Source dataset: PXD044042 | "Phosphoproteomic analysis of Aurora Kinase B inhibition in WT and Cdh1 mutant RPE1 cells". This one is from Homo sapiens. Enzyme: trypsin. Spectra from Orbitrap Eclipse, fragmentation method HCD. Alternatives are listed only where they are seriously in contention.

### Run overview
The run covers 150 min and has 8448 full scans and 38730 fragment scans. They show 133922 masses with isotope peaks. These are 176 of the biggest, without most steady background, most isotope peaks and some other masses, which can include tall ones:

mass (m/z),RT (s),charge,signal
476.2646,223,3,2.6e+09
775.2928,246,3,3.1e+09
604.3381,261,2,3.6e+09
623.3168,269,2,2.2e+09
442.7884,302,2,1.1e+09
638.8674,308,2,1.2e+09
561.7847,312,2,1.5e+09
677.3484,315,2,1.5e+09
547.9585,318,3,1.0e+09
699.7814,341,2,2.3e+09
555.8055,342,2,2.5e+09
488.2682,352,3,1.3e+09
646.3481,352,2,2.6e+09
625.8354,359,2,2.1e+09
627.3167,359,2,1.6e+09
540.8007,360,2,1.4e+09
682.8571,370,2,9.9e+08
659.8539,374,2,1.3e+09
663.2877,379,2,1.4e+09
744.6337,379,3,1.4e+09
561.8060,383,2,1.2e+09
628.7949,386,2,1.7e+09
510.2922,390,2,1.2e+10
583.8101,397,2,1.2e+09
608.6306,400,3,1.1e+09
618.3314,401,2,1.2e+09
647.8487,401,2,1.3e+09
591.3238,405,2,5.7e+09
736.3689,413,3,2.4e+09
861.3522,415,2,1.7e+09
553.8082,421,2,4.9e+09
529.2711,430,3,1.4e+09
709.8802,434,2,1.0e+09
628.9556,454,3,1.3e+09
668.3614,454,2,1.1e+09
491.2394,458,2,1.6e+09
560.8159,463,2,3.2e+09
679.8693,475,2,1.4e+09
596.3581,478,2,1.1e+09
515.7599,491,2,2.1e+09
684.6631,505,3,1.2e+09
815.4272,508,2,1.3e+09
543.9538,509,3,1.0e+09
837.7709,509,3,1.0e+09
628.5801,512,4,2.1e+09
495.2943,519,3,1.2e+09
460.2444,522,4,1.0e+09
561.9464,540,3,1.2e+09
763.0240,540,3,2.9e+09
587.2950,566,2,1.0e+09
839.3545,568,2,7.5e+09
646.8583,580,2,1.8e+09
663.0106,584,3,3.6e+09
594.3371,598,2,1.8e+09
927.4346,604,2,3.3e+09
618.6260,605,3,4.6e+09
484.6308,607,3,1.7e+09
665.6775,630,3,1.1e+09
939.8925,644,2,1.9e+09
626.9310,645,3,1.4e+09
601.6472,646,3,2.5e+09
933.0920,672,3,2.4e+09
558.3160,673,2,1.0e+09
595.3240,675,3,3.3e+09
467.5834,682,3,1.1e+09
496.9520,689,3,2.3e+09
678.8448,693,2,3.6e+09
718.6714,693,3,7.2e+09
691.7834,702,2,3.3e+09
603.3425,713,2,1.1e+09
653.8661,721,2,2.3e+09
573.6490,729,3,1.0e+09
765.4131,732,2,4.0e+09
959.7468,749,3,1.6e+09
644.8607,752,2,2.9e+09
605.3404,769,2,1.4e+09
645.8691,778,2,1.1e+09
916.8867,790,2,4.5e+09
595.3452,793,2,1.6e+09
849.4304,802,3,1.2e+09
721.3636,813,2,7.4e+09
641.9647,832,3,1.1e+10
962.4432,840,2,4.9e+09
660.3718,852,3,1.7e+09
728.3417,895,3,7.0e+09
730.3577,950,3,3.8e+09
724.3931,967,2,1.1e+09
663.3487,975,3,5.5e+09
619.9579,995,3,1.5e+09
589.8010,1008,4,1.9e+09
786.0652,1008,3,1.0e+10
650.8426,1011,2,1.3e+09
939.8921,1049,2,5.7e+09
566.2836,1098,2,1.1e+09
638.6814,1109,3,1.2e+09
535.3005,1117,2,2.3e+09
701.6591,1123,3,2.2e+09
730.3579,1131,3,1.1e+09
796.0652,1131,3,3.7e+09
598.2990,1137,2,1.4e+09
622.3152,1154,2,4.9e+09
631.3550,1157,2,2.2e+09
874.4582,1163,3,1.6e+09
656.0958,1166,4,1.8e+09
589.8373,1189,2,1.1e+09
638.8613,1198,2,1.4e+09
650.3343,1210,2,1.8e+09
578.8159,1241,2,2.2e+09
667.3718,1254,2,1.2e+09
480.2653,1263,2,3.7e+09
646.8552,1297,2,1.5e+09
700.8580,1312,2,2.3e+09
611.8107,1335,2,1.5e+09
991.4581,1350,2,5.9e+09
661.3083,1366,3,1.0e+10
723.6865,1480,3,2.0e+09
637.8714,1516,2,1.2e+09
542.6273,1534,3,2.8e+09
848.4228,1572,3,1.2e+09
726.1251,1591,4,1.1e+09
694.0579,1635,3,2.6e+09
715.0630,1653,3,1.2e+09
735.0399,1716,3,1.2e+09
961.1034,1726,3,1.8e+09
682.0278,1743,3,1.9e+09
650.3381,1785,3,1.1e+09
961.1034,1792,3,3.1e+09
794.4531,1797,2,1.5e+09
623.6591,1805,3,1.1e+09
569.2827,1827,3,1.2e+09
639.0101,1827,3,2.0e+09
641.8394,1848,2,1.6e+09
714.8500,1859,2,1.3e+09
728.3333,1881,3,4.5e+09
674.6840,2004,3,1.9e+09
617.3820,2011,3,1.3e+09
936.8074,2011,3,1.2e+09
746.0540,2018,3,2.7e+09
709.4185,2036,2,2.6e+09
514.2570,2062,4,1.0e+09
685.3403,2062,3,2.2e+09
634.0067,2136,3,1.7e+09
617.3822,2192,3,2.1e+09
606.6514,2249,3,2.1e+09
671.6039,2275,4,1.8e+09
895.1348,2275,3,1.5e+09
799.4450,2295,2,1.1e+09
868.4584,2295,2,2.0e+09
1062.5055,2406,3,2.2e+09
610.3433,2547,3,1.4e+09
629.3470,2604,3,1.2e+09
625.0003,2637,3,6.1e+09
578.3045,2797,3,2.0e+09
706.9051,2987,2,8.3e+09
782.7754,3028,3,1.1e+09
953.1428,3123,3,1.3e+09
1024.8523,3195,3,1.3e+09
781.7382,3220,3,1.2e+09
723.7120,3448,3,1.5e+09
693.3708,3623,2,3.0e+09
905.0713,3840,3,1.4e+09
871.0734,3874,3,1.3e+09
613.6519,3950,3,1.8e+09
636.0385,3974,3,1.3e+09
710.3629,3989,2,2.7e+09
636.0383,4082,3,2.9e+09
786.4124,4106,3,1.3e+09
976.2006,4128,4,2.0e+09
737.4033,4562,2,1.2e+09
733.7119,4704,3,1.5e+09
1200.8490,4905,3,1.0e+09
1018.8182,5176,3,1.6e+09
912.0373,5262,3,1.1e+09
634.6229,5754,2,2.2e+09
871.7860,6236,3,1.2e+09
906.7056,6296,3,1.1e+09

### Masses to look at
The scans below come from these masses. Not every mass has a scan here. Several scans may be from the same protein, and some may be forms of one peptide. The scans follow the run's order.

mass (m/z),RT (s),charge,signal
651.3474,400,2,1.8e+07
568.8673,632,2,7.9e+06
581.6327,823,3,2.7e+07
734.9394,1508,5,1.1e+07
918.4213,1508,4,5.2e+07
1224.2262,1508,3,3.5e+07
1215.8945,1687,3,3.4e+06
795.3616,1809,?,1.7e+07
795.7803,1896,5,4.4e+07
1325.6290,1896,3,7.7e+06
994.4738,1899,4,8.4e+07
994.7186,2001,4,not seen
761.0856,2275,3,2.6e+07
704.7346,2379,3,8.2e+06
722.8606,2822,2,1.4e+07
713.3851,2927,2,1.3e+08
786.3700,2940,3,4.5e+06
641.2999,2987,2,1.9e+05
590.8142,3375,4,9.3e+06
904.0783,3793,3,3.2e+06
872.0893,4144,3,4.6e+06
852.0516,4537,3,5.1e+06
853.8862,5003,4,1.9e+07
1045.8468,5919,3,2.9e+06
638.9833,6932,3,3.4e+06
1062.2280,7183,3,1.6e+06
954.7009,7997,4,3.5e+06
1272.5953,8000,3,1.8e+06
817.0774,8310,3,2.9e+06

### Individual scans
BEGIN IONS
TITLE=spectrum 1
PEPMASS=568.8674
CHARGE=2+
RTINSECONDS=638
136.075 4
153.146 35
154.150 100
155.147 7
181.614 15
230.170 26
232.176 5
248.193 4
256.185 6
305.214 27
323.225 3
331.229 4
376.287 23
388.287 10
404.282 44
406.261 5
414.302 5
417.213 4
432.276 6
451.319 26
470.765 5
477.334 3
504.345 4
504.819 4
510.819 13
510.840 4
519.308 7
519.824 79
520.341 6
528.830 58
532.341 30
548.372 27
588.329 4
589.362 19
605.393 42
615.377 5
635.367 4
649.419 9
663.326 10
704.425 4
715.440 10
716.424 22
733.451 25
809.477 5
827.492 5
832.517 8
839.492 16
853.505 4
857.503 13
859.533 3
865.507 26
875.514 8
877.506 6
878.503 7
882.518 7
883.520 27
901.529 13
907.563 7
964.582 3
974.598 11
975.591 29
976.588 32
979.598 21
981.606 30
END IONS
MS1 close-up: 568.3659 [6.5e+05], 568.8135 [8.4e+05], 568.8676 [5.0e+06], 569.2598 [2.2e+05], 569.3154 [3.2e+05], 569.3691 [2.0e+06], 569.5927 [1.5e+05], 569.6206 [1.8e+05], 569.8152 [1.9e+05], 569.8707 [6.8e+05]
Candidate: none found

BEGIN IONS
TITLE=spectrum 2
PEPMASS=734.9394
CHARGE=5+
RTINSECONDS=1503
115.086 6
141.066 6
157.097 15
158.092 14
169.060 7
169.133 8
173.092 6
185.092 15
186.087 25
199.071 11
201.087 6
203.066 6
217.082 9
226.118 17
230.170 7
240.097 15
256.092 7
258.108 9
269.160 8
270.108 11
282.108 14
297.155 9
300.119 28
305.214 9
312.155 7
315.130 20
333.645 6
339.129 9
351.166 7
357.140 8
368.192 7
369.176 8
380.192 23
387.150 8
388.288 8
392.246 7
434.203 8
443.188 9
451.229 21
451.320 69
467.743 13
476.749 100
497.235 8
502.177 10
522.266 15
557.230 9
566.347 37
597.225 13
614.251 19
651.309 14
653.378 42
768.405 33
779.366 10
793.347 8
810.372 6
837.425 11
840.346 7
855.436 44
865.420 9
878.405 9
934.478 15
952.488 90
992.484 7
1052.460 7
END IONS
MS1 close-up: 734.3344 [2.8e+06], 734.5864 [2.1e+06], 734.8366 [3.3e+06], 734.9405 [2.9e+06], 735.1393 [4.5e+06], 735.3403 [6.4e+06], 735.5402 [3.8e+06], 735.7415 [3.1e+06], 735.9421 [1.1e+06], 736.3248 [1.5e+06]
Candidate: NAEQNGPVDGQGDNPGPQAAEQGTDTAVPSDSDK(tmtpro) - probable
Peaks accounted for:
* 451.320 = y(1)
* 566.347 = y(2)
* 653.378 = y(3)
* 768.405 = y(4)
* 855.436 = y(5)
* 952.488 = y(6)
* 476.749 = y(6)^2+
* 186.087 = b(2)
* 315.130 = b(3)
* 443.188 = b(4)
* 557.230 = b(5)
* 614.251 = b(6)
* 810.372 = b(8)
* 837.425 = y(5)-H2O
* 934.478 = y(6)-H2O
* 467.743 = y(6)-H2O^2+
* 169.060 = b(2)-NH3
* 597.225 = b(6)-NH3
* 793.347 = b(8)-NH3
* 158.092 = a(2)
* 157.097 = internal PS-CO
* 173.092 = internal TA
* 185.092 = internal PS
* 199.071 = internal TD-H2O
* 201.087 = internal AE
* 203.066 = internal SD
* 217.082 = internal TD
* 226.118 = internal PQ
* 240.097 = internal EQ-H2O
* 258.108 = internal EQ
* 282.108 = internal PSD-H2O
* 297.155 = internal PQA
* 300.119 = internal PSD
* 312.155 = internal PVD
* 368.192 = internal NGPV
* 369.176 = internal GPVD
* 380.192 = internal PGPQ
* 387.150 = internal PSDS
* 451.229 = internal PGPQA
* 497.235 = internal PVDGQ
* 502.177 = internal PSDSD
* 522.266 = internal PGPQAA
* 305.214 = cleaved tag

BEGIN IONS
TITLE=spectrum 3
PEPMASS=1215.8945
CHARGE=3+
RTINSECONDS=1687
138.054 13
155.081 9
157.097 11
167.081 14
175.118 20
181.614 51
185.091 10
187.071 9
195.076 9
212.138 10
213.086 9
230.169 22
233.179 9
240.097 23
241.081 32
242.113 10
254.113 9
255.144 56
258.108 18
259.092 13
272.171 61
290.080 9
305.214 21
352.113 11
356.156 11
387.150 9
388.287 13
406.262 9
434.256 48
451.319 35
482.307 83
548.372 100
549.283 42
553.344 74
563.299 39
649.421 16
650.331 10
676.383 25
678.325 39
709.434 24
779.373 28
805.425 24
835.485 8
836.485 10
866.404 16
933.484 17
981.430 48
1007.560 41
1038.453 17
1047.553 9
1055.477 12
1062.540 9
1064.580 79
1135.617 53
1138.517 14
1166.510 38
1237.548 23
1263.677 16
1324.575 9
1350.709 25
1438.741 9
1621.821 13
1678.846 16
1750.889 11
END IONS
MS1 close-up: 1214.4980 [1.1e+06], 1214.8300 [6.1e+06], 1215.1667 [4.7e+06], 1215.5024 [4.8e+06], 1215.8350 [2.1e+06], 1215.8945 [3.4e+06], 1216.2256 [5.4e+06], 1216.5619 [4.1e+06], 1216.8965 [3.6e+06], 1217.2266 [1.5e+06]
Candidate: (tmtpro)-EDETSDGQASGEQEEAGPSSSQAGPSNGVAPLPR - confident
Peaks accounted for:
* 175.118 = y(1)
* 272.171 = y(2)
* 482.307 = y(4)
* 553.344 = y(5)
* 709.434 = y(7)
* 1007.560 = y(10)
* 1064.580 = y(11)
* 1135.617 = y(12)
* 1263.677 = y(13)
* 1350.709 = y(14)
* 1621.821 = y(17)
* 1678.846 = y(18)
* 434.256 = b(1)
* 549.283 = b(2)
* 678.325 = b(3)
* 779.373 = b(4)
* 866.404 = b(5)
* 981.430 = b(6)
* 1038.453 = b(7)
* 1166.510 = b(8)
* 1237.548 = b(9)
* 1324.575 = b(10)
* 255.144 = y(2)-NH3
* 1047.553 = y(11)-NH3
* 406.262 = a(1)
* 650.331 = a(3)
* 1138.517 = a(8)
* 155.081 = internal GP
* 157.097 = internal GV
* 167.081 = internal PS-H2O
* 185.091 = internal PS
* 187.071 = internal GE
* 240.097 = internal EQ-H2O
* 241.081 = internal EE-H2O
* 242.113 = internal GPS
* 258.108 = internal EQ
* 259.092 = internal EE
* 356.156 = internal GPSN
* 387.150 = internal EQE
* 305.214 = cleaved tag

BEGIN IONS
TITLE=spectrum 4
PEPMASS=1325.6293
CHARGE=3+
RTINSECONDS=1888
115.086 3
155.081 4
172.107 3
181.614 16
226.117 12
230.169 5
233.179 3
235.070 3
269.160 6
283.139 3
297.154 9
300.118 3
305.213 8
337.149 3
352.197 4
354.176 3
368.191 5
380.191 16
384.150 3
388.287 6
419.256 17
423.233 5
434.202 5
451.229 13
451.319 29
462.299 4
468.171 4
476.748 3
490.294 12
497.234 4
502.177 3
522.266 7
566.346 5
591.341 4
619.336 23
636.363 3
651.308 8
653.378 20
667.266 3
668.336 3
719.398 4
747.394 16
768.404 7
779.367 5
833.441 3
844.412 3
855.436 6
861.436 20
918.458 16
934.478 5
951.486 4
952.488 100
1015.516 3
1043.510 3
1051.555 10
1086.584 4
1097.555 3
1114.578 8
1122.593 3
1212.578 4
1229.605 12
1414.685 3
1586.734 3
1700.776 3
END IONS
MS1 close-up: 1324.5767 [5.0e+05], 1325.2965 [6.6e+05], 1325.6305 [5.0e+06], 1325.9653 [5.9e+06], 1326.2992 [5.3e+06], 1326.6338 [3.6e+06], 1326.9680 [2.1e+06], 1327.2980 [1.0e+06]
Compared with scan 2, the neutral mass is about 304.21 Da heavier. Shared peaks include that scan's y(1), y(2), y(3), y(4), y(5), y(6) and y(6)^2+. Shifted by that mass: scan 2's b(2) to 490.294, b(3) to 619.336, b(4) to 747.394, b(5) to 861.436, b(6) to 918.458.
Candidate: (tmtpro)-NAEQNGPVDGQGDNPGPQAAEQGTDTAVPSDSDK(tmtpro) - confident
Peaks accounted for:
* 451.319 = y(1)
* 566.346 = y(2)
* 653.378 = y(3)
* 768.404 = y(4)
* 855.436 = y(5)
* 952.488 = y(6)
* 476.748 = y(6)^2+
* 1051.555 = y(7)
* 1122.593 = y(8)
* 419.256 = b(1)
* 490.294 = b(2)
* 619.336 = b(3)
* 747.394 = b(4)
* 861.436 = b(5)
* 918.458 = b(6)
* 1015.516 = b(7)
* 1114.578 = b(8)
* 1229.605 = b(9)
* 1414.685 = b(11)
* 1586.734 = b(13)
* 1700.776 = b(14)
* 934.478 = y(6)-H2O
* 844.412 = b(5)-NH3
* 1097.555 = b(8)-NH3
* 1212.578 = b(9)-NH3
* 462.299 = a(2)
* 591.341 = a(3)
* 719.398 = a(4)
* 833.441 = a(5)
* 1086.584 = a(8)
* 155.081 = internal GP
* 226.117 = internal PQ
* 283.139 = internal GPQ
* 297.154 = internal PQA
* 300.118 = internal PSD
* 354.176 = internal GPQA
* 368.191 = internal NGPV
* 380.191 = internal PGPQ
* 384.150 = internal GDNP
* 451.229 = internal PGPQA
* 497.234 = internal PVDGQ
* 502.177 = internal PSDSD
* 522.266 = internal PGPQAA
* 305.213 = cleaved tag

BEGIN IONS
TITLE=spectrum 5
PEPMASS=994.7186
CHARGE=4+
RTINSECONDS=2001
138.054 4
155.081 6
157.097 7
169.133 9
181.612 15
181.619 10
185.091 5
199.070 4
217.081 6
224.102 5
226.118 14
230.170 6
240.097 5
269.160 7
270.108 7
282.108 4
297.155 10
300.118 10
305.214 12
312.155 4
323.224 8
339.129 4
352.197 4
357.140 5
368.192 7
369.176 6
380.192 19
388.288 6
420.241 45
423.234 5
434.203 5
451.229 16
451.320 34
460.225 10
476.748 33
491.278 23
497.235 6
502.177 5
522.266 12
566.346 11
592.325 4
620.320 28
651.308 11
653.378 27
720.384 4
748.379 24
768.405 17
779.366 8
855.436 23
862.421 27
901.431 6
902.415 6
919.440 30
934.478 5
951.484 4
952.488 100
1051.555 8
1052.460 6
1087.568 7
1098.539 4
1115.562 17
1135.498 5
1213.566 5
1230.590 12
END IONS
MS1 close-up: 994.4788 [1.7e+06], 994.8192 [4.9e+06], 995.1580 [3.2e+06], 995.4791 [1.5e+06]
Compared with scan 4, this peptide measures about 0.98 Da heavier. Recurring here: scan 4's y(1), y(2), y(3), y(4), y(5), y(6), y(6)^2+ and y(7). Shifted by that mass: scan 4's b(1) to 420.241, b(2) to 491.278, b(3) to 620.320, b(4) to 748.379, b(5) to 862.421.
Candidate: (tmtpro)-N(deam)AEQNGPVDGQGDNPGPQAAEQGTDTAVPSDSDK(tmtpro) - probable
Peaks accounted for:
* 451.320 = y(1)
* 566.346 = y(2)
* 653.378 = y(3)
* 768.405 = y(4)
* 855.436 = y(5)
* 952.488 = y(6)
* 476.748 = y(6)^2+
* 1051.555 = y(7)
* 420.241 = b(1)
* 491.278 = b(2)
* 620.320 = b(3)
* 748.379 = b(4)
* 862.421 = b(5)
* 919.440 = b(6)
* 1115.562 = b(8)
* 1230.590 = b(9)
* 934.478 = y(6)-H2O
* 901.431 = b(6)-H2O
* 902.415 = b(6)-NH3
* 1098.539 = b(8)-NH3
* 1213.566 = b(9)-NH3
* 592.325 = a(3)
* 720.384 = a(4)
* 1087.568 = a(8)
* 155.081 = internal GP
* 157.097 = internal PS-CO
* 185.091 = internal PS
* 199.070 = internal TD-H2O
* 217.081 = internal TD
* 226.118 = internal PQ
* 282.108 = internal PSD-H2O
* 297.155 = internal PQA
* 300.118 = internal PSD
* 312.155 = internal PVD
* 368.192 = internal NGPV
* 369.176 = internal GPVD
* 380.192 = internal PGPQ
* 451.229 = internal PGPQA
* 497.235 = internal PVDGQ
* 502.177 = internal PSDSD
* 522.266 = internal PGPQAA
* 305.214 = cleaved tag

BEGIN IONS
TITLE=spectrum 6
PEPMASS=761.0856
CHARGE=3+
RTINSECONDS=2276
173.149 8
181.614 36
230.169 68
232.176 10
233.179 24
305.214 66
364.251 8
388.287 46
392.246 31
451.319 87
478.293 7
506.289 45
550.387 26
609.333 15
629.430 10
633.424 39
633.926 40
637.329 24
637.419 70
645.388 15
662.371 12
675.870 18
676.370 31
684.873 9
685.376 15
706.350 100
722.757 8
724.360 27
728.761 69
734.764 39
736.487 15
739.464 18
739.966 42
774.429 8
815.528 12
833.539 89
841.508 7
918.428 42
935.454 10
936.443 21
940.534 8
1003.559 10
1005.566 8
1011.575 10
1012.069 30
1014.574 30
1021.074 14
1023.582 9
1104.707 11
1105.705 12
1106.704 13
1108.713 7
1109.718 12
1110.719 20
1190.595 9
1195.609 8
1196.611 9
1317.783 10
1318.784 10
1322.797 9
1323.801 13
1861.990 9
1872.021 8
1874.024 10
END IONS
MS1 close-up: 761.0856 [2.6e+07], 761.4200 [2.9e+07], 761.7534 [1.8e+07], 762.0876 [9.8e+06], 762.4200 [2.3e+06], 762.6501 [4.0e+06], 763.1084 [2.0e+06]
Candidate: (tmtpro)-SNMS(ph)PDK(tmtpro)PVSVK(tmtpro) - confident
Peaks accounted for:
* 451.319 = y(1)
* 550.387 = y(2)
* 637.419 = y(3)
* 736.487 = y(4)
* 833.539 = y(5)
* 633.424 = y(6)^2+
* 739.464 = y(8)^2+
* 392.246 = b(1)
* 506.289 = b(2)
* 637.329 = b(3)
* 815.528 = y(5)-H2O
* 706.350 = b(4)-H3PO4
* 918.428 = b(6)-H3PO4
* 675.870 = b(7)-H3PO4^2+
* 364.251 = a(1)
* 478.293 = a(2)
* 609.333 = a(3)
* 629.430 = internal K(tmtpro)PV
* 645.388 = internal PDK(tmtpro)
* 841.508 = internal PDK(tmtpro)PV
* 305.214 = cleaved tag
* 633.926 = y(6)^2+ 13C

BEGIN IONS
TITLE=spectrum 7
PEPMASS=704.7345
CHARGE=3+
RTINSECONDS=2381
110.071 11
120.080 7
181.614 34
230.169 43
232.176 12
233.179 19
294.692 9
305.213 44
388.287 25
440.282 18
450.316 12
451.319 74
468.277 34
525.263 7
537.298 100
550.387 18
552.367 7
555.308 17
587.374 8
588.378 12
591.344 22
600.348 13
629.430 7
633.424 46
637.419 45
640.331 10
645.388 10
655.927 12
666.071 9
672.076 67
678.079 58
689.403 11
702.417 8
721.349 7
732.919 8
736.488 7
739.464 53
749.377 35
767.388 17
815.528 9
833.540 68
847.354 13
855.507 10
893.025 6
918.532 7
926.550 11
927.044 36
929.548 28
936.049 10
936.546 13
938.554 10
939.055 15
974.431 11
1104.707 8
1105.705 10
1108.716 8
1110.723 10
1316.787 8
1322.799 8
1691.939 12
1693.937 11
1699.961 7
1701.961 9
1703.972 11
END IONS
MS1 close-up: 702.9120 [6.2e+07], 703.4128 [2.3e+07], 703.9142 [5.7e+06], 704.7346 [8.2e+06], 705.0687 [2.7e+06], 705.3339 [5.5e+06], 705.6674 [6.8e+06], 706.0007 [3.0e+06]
Candidate: (tmtpro)-YS(ph)PDK(tmtpro)PVSVK(tmtpro) - confident
Peaks accounted for:
* 451.319 = y(1)
* 550.387 = y(2)
* 637.419 = y(3)
* 736.488 = y(4)
* 833.540 = y(5)
* 633.424 = y(6)^2+
* 739.464 = y(8)^2+
* 468.277 = b(1)
* 847.354 = b(4)
* 640.331 = b(5)^2+
* 815.528 = y(5)-H2O
* 537.298 = b(2)-H3PO4
* 749.377 = b(4)-H3PO4
* 591.344 = b(5)-H3PO4^2+
* 689.403 = b(7)-H3PO4^2+
* 732.919 = b(8)-H3PO4^2+
* 440.282 = a(1)
* 672.076 = precursor-H3PO4^3+
* 629.430 = internal K(tmtpro)PV
* 645.388 = internal PDK(tmtpro)
* 305.213 = cleaved tag

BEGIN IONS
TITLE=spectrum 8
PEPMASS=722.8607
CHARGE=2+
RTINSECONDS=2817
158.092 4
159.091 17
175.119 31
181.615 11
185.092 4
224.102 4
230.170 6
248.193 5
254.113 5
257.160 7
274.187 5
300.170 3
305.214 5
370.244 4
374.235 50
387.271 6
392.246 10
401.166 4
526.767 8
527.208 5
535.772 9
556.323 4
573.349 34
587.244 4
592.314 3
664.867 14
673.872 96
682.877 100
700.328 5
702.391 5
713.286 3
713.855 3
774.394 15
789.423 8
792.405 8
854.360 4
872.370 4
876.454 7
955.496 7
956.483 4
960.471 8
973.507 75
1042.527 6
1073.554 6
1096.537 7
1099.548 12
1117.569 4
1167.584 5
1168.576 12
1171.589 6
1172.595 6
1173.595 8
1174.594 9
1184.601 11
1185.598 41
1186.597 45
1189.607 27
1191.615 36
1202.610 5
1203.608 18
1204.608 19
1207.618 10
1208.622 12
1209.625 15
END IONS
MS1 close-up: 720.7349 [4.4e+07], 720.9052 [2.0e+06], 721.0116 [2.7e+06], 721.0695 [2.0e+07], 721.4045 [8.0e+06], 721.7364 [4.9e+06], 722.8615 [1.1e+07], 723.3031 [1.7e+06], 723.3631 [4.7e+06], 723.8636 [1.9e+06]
Candidate: (tmtpro)-S(ph)PSSEWLVR - confident
Peaks accounted for:
* 175.119 = y(1)
* 274.187 = y(2)
* 387.271 = y(3)
* 573.349 = y(4)
* 702.391 = y(5)
* 789.423 = y(6)
* 876.454 = y(7)
* 973.507 = y(8)
* 872.370 = b(5)
* 158.092 = y(1)-NH3
* 257.160 = y(2)-NH3
* 370.244 = y(3)-NH3
* 556.323 = y(4)-NH3
* 955.496 = y(8)-H2O
* 956.483 = y(8)-NH3
* 774.394 = b(5)-H3PO4
* 854.360 = b(5)-H2O
* 960.471 = b(6)-H3PO4
* 1073.554 = b(7)-H3PO4
* 673.872 = precursor-H3PO4^2+
* 713.855 = precursor-H2O^2+
* 401.166 = internal PSSE
* 587.244 = internal PSSEW
* 700.328 = internal PSSEWL
* 159.091 = immonium W
* 305.214 = cleaved tag

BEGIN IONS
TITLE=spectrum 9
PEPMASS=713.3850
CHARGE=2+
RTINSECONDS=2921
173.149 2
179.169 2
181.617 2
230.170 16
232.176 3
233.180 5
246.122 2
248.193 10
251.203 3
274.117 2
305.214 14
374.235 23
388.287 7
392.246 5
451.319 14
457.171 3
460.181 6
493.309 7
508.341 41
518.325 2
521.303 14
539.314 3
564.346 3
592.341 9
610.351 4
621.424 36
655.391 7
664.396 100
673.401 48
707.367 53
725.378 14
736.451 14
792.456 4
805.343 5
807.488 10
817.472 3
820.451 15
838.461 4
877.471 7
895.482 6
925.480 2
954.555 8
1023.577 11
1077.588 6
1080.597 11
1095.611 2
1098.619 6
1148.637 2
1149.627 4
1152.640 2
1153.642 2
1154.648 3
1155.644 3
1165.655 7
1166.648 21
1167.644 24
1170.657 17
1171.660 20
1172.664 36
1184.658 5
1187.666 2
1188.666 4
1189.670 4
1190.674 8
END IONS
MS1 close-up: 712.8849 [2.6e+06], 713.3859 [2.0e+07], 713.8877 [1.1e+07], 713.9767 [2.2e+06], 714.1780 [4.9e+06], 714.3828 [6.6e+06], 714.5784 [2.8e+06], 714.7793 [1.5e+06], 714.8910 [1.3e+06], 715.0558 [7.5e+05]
Candidate: (tmtpro)-S(ph)FADIGK(tmtpro) - confident
Peaks accounted for:
* 451.319 = y(1)
* 508.341 = y(2)
* 621.424 = y(3)
* 736.451 = y(4)
* 807.488 = y(5)
* 954.555 = y(6)
* 805.343 = b(4)
* 521.303 = b(2)-H3PO4
* 592.341 = b(3)-H3PO4
* 707.367 = b(4)-H3PO4
* 820.451 = b(5)-H3PO4
* 877.471 = b(6)-H3PO4
* 664.396 = precursor-H3PO4^2+
* 305.214 = cleaved tag

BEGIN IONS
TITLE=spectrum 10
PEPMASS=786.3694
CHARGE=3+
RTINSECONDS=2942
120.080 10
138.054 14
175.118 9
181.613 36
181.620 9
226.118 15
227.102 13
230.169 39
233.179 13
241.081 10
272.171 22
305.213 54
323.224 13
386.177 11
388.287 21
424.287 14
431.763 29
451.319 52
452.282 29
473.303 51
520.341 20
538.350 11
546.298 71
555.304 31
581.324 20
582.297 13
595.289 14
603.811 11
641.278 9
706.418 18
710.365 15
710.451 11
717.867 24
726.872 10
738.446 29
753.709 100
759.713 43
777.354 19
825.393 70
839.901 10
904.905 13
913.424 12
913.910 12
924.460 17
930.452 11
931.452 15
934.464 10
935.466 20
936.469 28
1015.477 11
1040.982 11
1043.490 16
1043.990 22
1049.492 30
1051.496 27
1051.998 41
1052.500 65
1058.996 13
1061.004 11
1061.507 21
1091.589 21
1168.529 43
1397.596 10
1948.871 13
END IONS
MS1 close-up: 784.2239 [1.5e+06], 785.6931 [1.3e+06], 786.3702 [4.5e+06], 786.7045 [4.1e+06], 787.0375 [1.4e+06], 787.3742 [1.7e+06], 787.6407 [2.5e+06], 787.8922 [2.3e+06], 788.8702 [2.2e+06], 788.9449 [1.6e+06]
Candidate: (tmtpro)-FEEDVEDGGDRWS(ph)K(tmtpro) - confident
Peaks accounted for:
* 451.319 = y(1)
* 595.289 = y(7)^2+
* 452.282 = b(1)
* 581.324 = b(2)
* 710.365 = b(3)
* 825.393 = b(4)
* 924.460 = b(5)
* 1168.529 = b(7)
* 1397.596 = b(10)
* 777.354 = b(11)^2+
* 520.341 = y(2)-H3PO4
* 706.418 = y(3)-H3PO4
* 431.763 = y(4)-H3PO4^2+
* 1091.589 = y(7)-H3PO4
* 546.298 = y(7)-H3PO4^2+
* 603.811 = y(8)-H3PO4^2+
* 717.867 = y(10)-H3PO4^2+
* 839.901 = y(12)-H3PO4^2+
* 904.905 = b(13)-H3PO4^2+
* 424.287 = a(1)
* 753.709 = precursor-H3PO4^3+
* 386.177 = internal GGDR
* 120.080 = immonium F
* 305.213 = cleaved tag

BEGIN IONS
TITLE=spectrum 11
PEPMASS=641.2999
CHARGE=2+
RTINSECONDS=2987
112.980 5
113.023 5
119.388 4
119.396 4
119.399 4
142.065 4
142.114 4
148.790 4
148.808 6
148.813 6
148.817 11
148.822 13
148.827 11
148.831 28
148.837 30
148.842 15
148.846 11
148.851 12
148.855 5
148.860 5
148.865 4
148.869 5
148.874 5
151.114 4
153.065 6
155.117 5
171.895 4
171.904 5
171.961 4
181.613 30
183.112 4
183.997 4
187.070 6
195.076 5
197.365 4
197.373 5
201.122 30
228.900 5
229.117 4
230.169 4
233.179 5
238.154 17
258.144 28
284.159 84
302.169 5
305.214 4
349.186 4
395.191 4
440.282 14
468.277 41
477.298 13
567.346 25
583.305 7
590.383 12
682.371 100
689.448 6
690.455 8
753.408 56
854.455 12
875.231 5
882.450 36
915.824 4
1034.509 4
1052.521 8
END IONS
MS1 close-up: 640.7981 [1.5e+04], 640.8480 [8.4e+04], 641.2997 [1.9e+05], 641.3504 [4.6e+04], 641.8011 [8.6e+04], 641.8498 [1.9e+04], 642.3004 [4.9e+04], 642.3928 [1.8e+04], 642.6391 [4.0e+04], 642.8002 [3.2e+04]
Candidate: (tmtpro)-YVDAETS(ph)L - probable; or (tmtpro)-YVDAET(ph)SL - unlikely
Peaks accounted for, taking the likeliest candidate:
* 468.277 = b(1)
* 567.346 = b(2)
* 682.371 = b(3)
* 753.408 = b(4)
* 882.450 = b(5)
* 201.122 = y(2)-H3PO4
* 302.169 = y(3)-H3PO4
* 1052.521 = b(7)-H3PO4
* 440.282 = a(1)
* 854.455 = a(5)
* 305.214 = cleaved tag

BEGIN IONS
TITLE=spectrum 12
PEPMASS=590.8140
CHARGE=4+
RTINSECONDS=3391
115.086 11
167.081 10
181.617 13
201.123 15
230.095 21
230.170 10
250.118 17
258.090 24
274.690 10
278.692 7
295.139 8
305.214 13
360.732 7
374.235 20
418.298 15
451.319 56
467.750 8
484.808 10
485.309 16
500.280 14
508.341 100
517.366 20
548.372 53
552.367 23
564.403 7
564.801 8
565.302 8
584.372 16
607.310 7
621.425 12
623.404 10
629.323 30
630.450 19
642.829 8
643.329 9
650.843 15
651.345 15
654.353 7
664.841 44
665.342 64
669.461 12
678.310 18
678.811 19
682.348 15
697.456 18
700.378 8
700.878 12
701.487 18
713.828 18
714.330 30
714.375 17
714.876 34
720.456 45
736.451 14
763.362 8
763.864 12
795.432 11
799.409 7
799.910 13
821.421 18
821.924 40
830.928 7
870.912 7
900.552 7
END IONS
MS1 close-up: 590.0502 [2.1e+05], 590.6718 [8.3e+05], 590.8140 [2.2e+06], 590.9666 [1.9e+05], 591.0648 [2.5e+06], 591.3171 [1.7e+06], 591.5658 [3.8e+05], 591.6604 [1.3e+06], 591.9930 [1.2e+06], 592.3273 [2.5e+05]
Candidate: (tmtpro)-VTS(ph)RGPDEEAVVDLGK(tmtpro) - possible; or (tmtpro)-VT(ph)SRGPDEEAVVDLGK(tmtpro) - possible
Peaks accounted for, taking the likeliest candidate:
* 451.319 = y(1)
* 508.341 = y(2)
* 621.425 = y(3)
* 736.451 = y(4)
* 678.310 = b(9)^2+
* 713.828 = b(10)^2+
* 763.362 = b(11)^2+
* 500.280 = b(7)-H3PO4^2+
* 564.801 = b(8)-H3PO4^2+
* 629.323 = b(9)-H3PO4^2+
* 664.841 = b(10)-H3PO4^2+
* 714.375 = b(11)-H3PO4^2+
* 821.421 = b(13)-H3PO4^2+
* 305.214 = cleaved tag
* 565.302 = b(8)-H3PO4^2+ 13C
* 665.342 = b(10)-H3PO4^2+ 13C
* 678.811 = b(9)^2+ 13C
* 714.330 = b(10)^2+ 13C
* 763.864 = b(11)^2+ 13C

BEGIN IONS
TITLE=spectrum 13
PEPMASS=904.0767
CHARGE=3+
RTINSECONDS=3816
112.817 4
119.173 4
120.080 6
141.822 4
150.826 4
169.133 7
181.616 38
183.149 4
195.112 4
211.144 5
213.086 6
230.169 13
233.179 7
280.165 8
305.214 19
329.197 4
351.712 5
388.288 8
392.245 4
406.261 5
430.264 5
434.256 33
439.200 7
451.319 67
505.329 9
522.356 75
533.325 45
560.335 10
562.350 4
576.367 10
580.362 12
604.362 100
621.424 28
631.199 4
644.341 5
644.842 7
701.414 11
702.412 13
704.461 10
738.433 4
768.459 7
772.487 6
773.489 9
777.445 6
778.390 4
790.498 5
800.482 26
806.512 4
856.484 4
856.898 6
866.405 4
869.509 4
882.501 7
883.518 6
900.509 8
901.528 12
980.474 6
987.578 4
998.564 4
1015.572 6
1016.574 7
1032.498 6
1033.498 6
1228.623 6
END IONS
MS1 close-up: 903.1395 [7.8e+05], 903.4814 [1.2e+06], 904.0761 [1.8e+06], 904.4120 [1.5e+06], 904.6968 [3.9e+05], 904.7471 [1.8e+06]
Candidate: (tmtpro)-EVAPVTNFS(ph)DS(ph)DDTM(ox)VAK(tmtpro) - probable
Peaks accounted for:
* 451.319 = y(1)
* 522.356 = y(2)
* 621.424 = y(3)
* 768.459 = y(4)
* 869.509 = y(5)
* 434.256 = b(1)
* 533.325 = b(2)
* 604.362 = b(3)
* 701.414 = b(4)
* 800.482 = b(5)
* 901.528 = b(6)
* 1015.572 = b(7)
* 704.461 = y(4)-CH4SO
* 883.518 = b(6)-H2O
* 406.261 = a(1)
* 505.329 = a(2)
* 576.367 = a(3)
* 772.487 = a(5)
* 987.578 = a(7)
* 120.080 = immonium F
* 305.214 = cleaved tag
* 1016.574 = b(7) 13C

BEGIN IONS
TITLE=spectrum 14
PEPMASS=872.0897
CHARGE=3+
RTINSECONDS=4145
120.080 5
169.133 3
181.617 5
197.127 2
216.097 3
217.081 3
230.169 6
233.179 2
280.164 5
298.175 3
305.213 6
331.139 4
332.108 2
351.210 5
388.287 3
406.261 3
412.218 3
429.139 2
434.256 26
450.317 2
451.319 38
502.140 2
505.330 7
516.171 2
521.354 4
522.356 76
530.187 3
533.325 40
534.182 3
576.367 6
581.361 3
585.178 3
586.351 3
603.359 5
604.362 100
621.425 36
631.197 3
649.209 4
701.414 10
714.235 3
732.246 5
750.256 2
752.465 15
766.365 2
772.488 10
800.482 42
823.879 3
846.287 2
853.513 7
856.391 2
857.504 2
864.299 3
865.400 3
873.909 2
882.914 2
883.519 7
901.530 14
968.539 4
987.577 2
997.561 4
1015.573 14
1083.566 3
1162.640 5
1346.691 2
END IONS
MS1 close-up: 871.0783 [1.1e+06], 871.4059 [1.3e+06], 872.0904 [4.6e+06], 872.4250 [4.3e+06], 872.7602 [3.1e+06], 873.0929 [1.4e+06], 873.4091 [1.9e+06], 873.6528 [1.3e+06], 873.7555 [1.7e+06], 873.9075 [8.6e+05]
Relative to scan 13, this peptide measures about 95.96 Da lighter. The peaks in common include that scan's b(3), b(4), b(5), b(6), b(7), y(1), y(2) and y(3).
Candidate: (tmtpro)-EVAPVTNFS(ph)DSDDTMVAK(tmtpro) - likely; or (tmtpro)-EVAPVTNFSDS(ph)DDTMVAK(tmtpro) - unlikely
Peaks accounted for, taking the likeliest candidate:
* 451.319 = y(1)
* 522.356 = y(2)
* 621.425 = y(3)
* 752.465 = y(4)
* 853.513 = y(5)
* 968.539 = y(6)
* 1083.566 = y(7)
* 434.256 = b(1)
* 533.325 = b(2)
* 604.362 = b(3)
* 701.414 = b(4)
* 800.482 = b(5)
* 901.530 = b(6)
* 1015.573 = b(7)
* 1162.640 = b(8)
* 586.351 = b(3)-H2O
* 883.519 = b(6)-H2O
* 997.561 = b(7)-H2O
* 1346.691 = b(10)-H3PO4
* 406.261 = a(1)
* 505.330 = a(2)
* 576.367 = a(3)
* 772.488 = a(5)
* 987.577 = a(7)
* 169.133 = internal PV-CO
* 197.127 = internal PV
* 216.097 = internal TN
* 217.081 = internal DT
* 280.164 = internal PVT-H2O
* 298.175 = internal PVT
* 332.108 = internal DDT
* 412.218 = internal PVTN
* 120.080 = immonium F
* 305.213 = cleaved tag

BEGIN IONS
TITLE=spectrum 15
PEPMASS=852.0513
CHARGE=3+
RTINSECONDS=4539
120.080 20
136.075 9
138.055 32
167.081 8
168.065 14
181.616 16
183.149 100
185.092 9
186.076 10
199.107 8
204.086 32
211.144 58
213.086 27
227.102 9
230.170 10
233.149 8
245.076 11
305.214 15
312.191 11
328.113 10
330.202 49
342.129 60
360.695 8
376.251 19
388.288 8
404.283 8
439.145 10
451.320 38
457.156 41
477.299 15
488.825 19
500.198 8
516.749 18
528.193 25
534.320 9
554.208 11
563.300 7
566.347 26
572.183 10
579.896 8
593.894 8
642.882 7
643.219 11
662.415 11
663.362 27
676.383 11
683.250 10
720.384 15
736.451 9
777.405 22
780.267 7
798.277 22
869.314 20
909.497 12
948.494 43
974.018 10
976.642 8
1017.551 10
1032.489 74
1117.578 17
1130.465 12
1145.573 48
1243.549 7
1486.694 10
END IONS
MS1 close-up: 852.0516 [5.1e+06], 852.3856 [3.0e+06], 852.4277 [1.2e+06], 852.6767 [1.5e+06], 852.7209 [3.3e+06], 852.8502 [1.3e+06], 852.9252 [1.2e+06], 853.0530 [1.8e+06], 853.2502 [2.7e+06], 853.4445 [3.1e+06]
Candidate: (tmtpro)-ATGEGGAS(ph)DLPEDPDEDAIPIT - confident
Peaks accounted for:
* 233.149 = y(2)
* 330.202 = y(3)
* 376.251 = b(1)
* 477.299 = b(2)
* 534.320 = b(3)
* 663.362 = b(4)
* 720.384 = b(5)
* 777.405 = b(6)
* 1130.465 = b(9)
* 1243.549 = b(10)
* 312.191 = y(3)-H2O
* 1032.489 = b(9)-H3PO4
* 1145.573 = b(10)-H3PO4
* 1486.694 = b(13)-H3PO4
* 328.113 = internal DPD
* 342.129 = internal PED
* 457.156 = internal EDPD
* 528.193 = internal PDEDA
* 554.208 = internal PEDPD
* 683.250 = internal PEDPDE
* 305.214 = cleaved tag

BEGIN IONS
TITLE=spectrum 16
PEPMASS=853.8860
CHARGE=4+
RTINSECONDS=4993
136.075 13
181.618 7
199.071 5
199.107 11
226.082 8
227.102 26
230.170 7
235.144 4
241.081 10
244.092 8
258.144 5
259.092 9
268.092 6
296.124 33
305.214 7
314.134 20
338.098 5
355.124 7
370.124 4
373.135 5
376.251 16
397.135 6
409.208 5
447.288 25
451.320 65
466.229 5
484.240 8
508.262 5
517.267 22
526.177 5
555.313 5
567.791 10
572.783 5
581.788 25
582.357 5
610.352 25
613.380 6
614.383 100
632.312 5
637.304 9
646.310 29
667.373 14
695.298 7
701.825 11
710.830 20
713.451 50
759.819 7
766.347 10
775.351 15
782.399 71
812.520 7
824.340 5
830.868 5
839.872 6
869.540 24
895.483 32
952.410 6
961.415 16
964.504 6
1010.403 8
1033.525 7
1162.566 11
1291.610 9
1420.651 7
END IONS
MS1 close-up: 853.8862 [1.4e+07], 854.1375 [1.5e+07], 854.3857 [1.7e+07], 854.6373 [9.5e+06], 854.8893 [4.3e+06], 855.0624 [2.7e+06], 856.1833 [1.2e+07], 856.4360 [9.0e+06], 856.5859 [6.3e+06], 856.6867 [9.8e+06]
Candidate: (tmtpro)-AAYGDLS(ph)S(ph)EEEEENEPESLGVVYK(tmtpro) - confident
Peaks accounted for:
* 451.320 = y(1)
* 614.383 = y(2)
* 713.451 = y(3)
* 812.520 = y(4)
* 869.540 = y(5)
* 376.251 = b(1)
* 447.288 = b(2)
* 610.352 = b(3)
* 667.373 = b(4)
* 782.399 = b(5)
* 895.483 = b(6)
* 964.504 = b(7)-H3PO4
* 582.357 = a(3)
* 199.107 = internal EP-CO
* 226.082 = internal EN-H2O
* 227.102 = internal EP
* 241.081 = internal EE-H2O
* 244.092 = internal EN
* 258.144 = internal SLG
* 259.092 = internal EE
* 296.124 = internal PES-H2O
* 314.134 = internal PES
* 355.124 = internal EEN-H2O
* 373.135 = internal EEN
* 484.240 = internal PESLG
* 136.075 = immonium Y
* 305.214 = cleaved tag

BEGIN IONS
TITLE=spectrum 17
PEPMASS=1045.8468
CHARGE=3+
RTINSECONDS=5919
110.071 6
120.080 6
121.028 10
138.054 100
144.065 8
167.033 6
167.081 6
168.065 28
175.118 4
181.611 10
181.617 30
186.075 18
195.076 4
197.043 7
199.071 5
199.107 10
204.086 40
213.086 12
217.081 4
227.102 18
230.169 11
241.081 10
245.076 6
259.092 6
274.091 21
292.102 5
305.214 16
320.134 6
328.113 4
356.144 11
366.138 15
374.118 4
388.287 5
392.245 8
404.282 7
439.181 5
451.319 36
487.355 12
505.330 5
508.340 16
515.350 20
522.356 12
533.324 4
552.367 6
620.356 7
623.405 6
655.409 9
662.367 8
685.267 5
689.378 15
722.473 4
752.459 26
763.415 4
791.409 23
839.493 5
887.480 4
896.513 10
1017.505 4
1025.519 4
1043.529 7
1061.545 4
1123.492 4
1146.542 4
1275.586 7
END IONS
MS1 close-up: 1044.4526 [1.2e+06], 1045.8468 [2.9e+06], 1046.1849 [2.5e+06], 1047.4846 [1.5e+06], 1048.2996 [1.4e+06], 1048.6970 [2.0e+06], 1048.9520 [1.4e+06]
Candidate: (tmtpro)-SLDS(ph)PTSSPDLGDGLENGLGSPFGK(tmtpro) - probable; or (tmtpro)-SLDSPTSS(ph)PDLGDGLENGLGSPFGK(tmtpro) - unlikely
Peaks accounted for, taking the likeliest candidate:
* 451.319 = y(1)
* 508.340 = y(2)
* 655.409 = y(3)
* 752.459 = y(4)
* 839.493 = y(5)
* 896.513 = y(6)
* 392.245 = b(1)
* 505.330 = b(2)
* 620.356 = b(3)
* 689.378 = b(4)-H3PO4
* 887.480 = b(6)-H3PO4
* 1061.545 = b(8)-H3PO4
* 120.080 = immonium F
* 305.214 = cleaved tag

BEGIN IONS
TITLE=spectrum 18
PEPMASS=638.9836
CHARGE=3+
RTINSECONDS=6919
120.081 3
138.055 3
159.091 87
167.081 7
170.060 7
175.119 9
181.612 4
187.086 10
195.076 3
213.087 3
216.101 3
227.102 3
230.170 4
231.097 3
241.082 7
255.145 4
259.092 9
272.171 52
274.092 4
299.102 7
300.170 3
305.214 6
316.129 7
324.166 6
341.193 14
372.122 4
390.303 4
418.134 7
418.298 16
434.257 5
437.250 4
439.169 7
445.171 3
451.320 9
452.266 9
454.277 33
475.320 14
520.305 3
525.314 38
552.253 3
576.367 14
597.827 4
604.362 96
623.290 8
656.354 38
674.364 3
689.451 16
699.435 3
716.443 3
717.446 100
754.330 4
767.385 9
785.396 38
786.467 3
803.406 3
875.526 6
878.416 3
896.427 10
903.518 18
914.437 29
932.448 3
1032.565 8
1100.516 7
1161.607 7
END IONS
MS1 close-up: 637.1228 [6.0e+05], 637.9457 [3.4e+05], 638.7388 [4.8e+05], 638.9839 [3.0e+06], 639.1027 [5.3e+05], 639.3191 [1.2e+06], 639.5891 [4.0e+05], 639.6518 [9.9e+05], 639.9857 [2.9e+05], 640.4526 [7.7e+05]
Candidate: (tmtpro)-LGELWEEMALS(ph)PR - confident
Peaks accounted for:
* 175.119 = y(1)
* 272.171 = y(2)
* 439.169 = y(3)
* 552.253 = y(4)
* 623.290 = y(5)
* 754.330 = y(6)
* 418.298 = b(1)
* 475.320 = b(2)
* 604.362 = b(3)
* 717.446 = b(4)
* 903.518 = b(5)
* 1032.565 = b(6)
* 1161.607 = b(7)
* 255.145 = y(2)-NH3
* 341.193 = y(3)-H3PO4
* 454.277 = y(4)-H3PO4
* 525.314 = y(5)-H3PO4
* 656.354 = y(6)-H3PO4
* 785.396 = y(7)-H3PO4
* 914.437 = y(8)-H3PO4
* 1100.516 = y(9)-H3PO4
* 699.435 = b(4)-H2O
* 390.303 = a(1)
* 576.367 = a(3)
* 689.451 = a(4)
* 875.526 = a(5)
* 231.097 = internal EE-CO
* 241.082 = internal EE-H2O
* 259.092 = internal EE
* 300.170 = internal LW
* 316.129 = internal WE
* 445.171 = internal WEE
* 159.091 = immonium W
* 305.214 = cleaved tag

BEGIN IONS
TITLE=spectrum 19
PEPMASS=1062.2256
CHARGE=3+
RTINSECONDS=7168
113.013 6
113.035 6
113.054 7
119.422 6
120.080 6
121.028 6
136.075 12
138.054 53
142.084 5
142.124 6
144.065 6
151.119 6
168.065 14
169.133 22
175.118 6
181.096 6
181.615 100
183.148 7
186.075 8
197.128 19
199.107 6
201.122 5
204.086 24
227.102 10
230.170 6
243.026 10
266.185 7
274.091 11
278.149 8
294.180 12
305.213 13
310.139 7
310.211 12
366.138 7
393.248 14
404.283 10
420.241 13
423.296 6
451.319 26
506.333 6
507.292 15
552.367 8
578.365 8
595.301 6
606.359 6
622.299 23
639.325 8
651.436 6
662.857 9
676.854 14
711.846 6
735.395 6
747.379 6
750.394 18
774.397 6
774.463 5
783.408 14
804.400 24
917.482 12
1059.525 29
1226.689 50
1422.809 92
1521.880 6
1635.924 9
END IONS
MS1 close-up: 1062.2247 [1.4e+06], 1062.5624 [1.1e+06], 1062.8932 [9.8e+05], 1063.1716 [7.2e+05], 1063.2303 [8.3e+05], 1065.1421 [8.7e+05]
Candidate: no peptide assigned

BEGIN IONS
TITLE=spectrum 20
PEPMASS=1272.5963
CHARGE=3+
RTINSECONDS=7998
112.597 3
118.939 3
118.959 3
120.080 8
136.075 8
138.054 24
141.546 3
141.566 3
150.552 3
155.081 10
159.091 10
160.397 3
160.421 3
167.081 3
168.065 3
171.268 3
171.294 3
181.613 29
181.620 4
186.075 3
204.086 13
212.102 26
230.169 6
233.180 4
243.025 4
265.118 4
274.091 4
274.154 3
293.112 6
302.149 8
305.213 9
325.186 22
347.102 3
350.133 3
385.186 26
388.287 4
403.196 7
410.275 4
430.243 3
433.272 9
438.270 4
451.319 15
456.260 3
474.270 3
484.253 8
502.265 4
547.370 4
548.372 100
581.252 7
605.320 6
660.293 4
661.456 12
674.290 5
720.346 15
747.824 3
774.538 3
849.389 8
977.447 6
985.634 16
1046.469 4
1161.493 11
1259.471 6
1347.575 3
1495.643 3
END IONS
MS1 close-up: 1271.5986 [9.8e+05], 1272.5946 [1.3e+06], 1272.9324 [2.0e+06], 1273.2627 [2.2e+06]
Candidate: (tmtpro)-QGDDEQS(ph)DWFYEGEC(cam)VPGFTVPNLLPK(tmtpro) - confident
Peaks accounted for:
* 451.319 = y(1)
* 548.372 = y(2)
* 661.456 = y(3)
* 774.538 = y(4)
* 985.634 = y(6)
* 433.272 = b(1)
* 605.320 = b(3)
* 720.346 = b(4)
* 849.389 = b(5)
* 977.447 = b(6)
* 1259.471 = b(8)
* 1046.469 = b(7)-H3PO4
* 1161.493 = b(8)-H3PO4
* 1347.575 = b(9)-H3PO4
* 155.081 = internal PG
* 212.102 = internal PN
* 265.118 = internal YE-CO
* 293.112 = internal YE
* 302.149 = internal PGF
* 325.186 = internal PNL
* 347.102 = internal GEC(cam)
* 350.133 = internal YEG
* 403.196 = internal PGFT
* 438.270 = internal PNLL
* 502.265 = internal PGFTV
* 120.080 = immonium F
* 136.075 = immonium Y
* 159.091 = immonium W
* 305.213 = cleaved tag

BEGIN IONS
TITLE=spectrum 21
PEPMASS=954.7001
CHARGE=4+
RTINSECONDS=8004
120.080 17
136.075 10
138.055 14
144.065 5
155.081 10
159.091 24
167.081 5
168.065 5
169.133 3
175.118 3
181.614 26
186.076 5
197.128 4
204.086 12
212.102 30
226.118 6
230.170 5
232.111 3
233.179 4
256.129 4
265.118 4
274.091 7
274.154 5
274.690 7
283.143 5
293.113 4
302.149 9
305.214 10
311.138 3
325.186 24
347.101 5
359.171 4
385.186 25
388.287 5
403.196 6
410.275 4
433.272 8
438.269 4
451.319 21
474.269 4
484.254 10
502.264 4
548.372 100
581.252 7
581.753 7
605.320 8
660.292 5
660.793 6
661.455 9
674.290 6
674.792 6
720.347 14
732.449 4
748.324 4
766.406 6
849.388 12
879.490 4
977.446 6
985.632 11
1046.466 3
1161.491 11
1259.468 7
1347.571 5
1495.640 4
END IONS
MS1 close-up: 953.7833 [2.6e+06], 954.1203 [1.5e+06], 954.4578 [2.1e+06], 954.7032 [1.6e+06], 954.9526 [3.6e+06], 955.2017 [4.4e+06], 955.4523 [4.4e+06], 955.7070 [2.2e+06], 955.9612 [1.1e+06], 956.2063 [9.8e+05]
Same neutral mass as scan 20, at another charge and at about the same time. The peaks in common include scan 20's b(4), b(5), b(6), b(8), y(1), y(2), y(3) and y(6).
Candidate: (tmtpro)-QGDDEQS(ph)DWFYEGEC(cam)VPGFTVPNLLPK(tmtpro) - probable
Peaks accounted for:
* 451.319 = y(1)
* 548.372 = y(2)
* 274.690 = y(2)^2+
* 661.455 = y(3)
* 985.632 = y(6)
* 433.272 = b(1)
* 605.320 = b(3)
* 720.347 = b(4)
* 849.388 = b(5)
* 977.446 = b(6)
* 1259.468 = b(8)
* 1046.466 = b(7)-H3PO4
* 1161.491 = b(8)-H3PO4
* 1347.571 = b(9)-H3PO4
* 155.081 = internal PG
* 169.133 = internal VP-CO
* 197.128 = internal VP
* 212.102 = internal PN
* 265.118 = internal YE-CO
* 283.143 = internal FY-CO
* 293.113 = internal YE
* 302.149 = internal PGF
* 311.138 = internal FY
* 325.186 = internal PNL
* 347.101 = internal GEC(cam)
* 403.196 = internal PGFT
* 438.269 = internal PNLL
* 502.264 = internal PGFTV
* 120.080 = immonium F
* 136.075 = immonium Y
* 159.091 = immonium W
* 305.214 = cleaved tag

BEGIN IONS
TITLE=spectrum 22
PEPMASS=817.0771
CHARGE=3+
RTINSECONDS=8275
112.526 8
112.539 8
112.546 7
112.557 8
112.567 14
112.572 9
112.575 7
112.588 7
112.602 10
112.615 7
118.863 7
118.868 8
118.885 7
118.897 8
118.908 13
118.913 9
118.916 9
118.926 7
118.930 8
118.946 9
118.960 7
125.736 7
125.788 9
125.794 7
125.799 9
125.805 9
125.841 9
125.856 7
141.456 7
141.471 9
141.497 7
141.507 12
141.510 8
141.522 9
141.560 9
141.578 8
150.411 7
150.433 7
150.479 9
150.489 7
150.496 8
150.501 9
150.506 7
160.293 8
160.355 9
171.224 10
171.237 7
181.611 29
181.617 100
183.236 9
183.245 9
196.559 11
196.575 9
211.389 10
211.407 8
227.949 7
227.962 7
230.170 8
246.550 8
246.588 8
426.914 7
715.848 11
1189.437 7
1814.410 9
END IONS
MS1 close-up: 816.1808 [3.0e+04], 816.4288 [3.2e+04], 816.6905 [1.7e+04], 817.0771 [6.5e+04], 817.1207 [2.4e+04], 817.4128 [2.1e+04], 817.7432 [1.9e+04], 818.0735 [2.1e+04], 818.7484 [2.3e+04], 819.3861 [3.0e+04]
Candidate: no reliable match

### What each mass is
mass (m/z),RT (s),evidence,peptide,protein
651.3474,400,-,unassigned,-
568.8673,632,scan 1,unassigned,-
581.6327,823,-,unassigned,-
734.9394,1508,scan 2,NAEQNGPVDGQGDNPGPQAAEQGTDTAVPSDSDK(tmtpro),HSPA4
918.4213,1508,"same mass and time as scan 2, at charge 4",NAEQNGPVDGQGDNPGPQAAEQGTDTAVPSDSDK(tmtpro),HSPA4
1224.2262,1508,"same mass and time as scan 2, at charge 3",NAEQNGPVDGQGDNPGPQAAEQGTDTAVPSDSDK(tmtpro),HSPA4
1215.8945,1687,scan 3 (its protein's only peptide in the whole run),(tmtpro)-EDETSDGQASGEQEEAGPSSSQAGPSNGVAPLPR,TSEN34 (rests on one peptide)
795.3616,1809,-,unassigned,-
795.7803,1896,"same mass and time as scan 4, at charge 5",(tmtpro)-NAEQNGPVDGQGDNPGPQAAEQGTDTAVPSDSDK(tmtpro),HSPA4
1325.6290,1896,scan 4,(tmtpro)-NAEQNGPVDGQGDNPGPQAAEQGTDTAVPSDSDK(tmtpro),HSPA4
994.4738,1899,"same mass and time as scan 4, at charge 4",(tmtpro)-NAEQNGPVDGQGDNPGPQAAEQGTDTAVPSDSDK(tmtpro),HSPA4
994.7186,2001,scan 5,(tmtpro)-N(deam)AEQNGPVDGQGDNPGPQAAEQGTDTAVPSDSDK(tmtpro),HSPA4
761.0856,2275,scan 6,(tmtpro)-SNMS(ph)PDK(tmtpro)PVSVK(tmtpro),a variant or close relative of SLC4A7
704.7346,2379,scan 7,(tmtpro)-YS(ph)PDK(tmtpro)PVSVK(tmtpro),SLC4A7
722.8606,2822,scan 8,(tmtpro)-S(ph)PSSEWLVR,GPATCH2L
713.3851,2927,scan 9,(tmtpro)-S(ph)FADIGK(tmtpro),SLC4A7 (or a close relative)
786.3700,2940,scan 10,(tmtpro)-FEEDVEDGGDRWS(ph)K(tmtpro),SLC4A7
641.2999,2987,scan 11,(tmtpro)-YVDAETS(ph)L (site uncertain),SLC4A7
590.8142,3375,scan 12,(tmtpro)-VTS(ph)RGPDEEAVVDLGK(tmtpro) (site uncertain),a variant or close relative of SLC4A7
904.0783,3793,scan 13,(tmtpro)-EVAPVTNFS(ph)DS(ph)DDTM(ox)VAK(tmtpro),GPATCH2L
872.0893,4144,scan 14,(tmtpro)-EVAPVTNFS(ph)DSDDTMVAK(tmtpro) (site uncertain),GPATCH2L
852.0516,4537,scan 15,(tmtpro)-ATGEGGAS(ph)DLPEDPDEDAIPIT,RNF113A
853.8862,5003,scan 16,(tmtpro)-AAYGDLS(ph)S(ph)EEEEENEPESLGVVYK(tmtpro),RNF113A
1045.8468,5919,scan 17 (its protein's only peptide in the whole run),(tmtpro)-SLDS(ph)PTSSPDLGDGLENGLGSPFGK(tmtpro) (site uncertain),GMIP (rests on one peptide)
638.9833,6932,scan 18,(tmtpro)-LGELWEEMALS(ph)PR,GPATCH2L
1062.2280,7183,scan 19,unassigned,-
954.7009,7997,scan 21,(tmtpro)-QGDDEQS(ph)DWFYEGEC(cam)VPGFTVPNLLPK(tmtpro),GPATCH2L
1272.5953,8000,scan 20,(tmtpro)-QGDDEQS(ph)DWFYEGEC(cam)VPGFTVPNLLPK(tmtpro),GPATCH2L
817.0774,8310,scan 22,unassigned,-

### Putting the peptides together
- Scans 6, 7, 9, 10, 11 and 12: 6 peptides of Sodium bicarbonate cotransporter 3 (SLC4A7, Q9Y6M7) or of its close relatives.
- Scans 8, 13, 14, 18, 20 and 21: 4 peptides of G patch domain-containing protein 2-like (GPATCH2L, Q9NWQ4). These scans cover residues 21-33, 78-95, 242-268 and 447-455 of its 482 residues.
- Scans 15 and 16: 2 peptides of E3 ubiquitin-protein ligase RNF113A (RNF113A, O15541). These scans cover residues 78-101 and 322-343 of its 343 residues.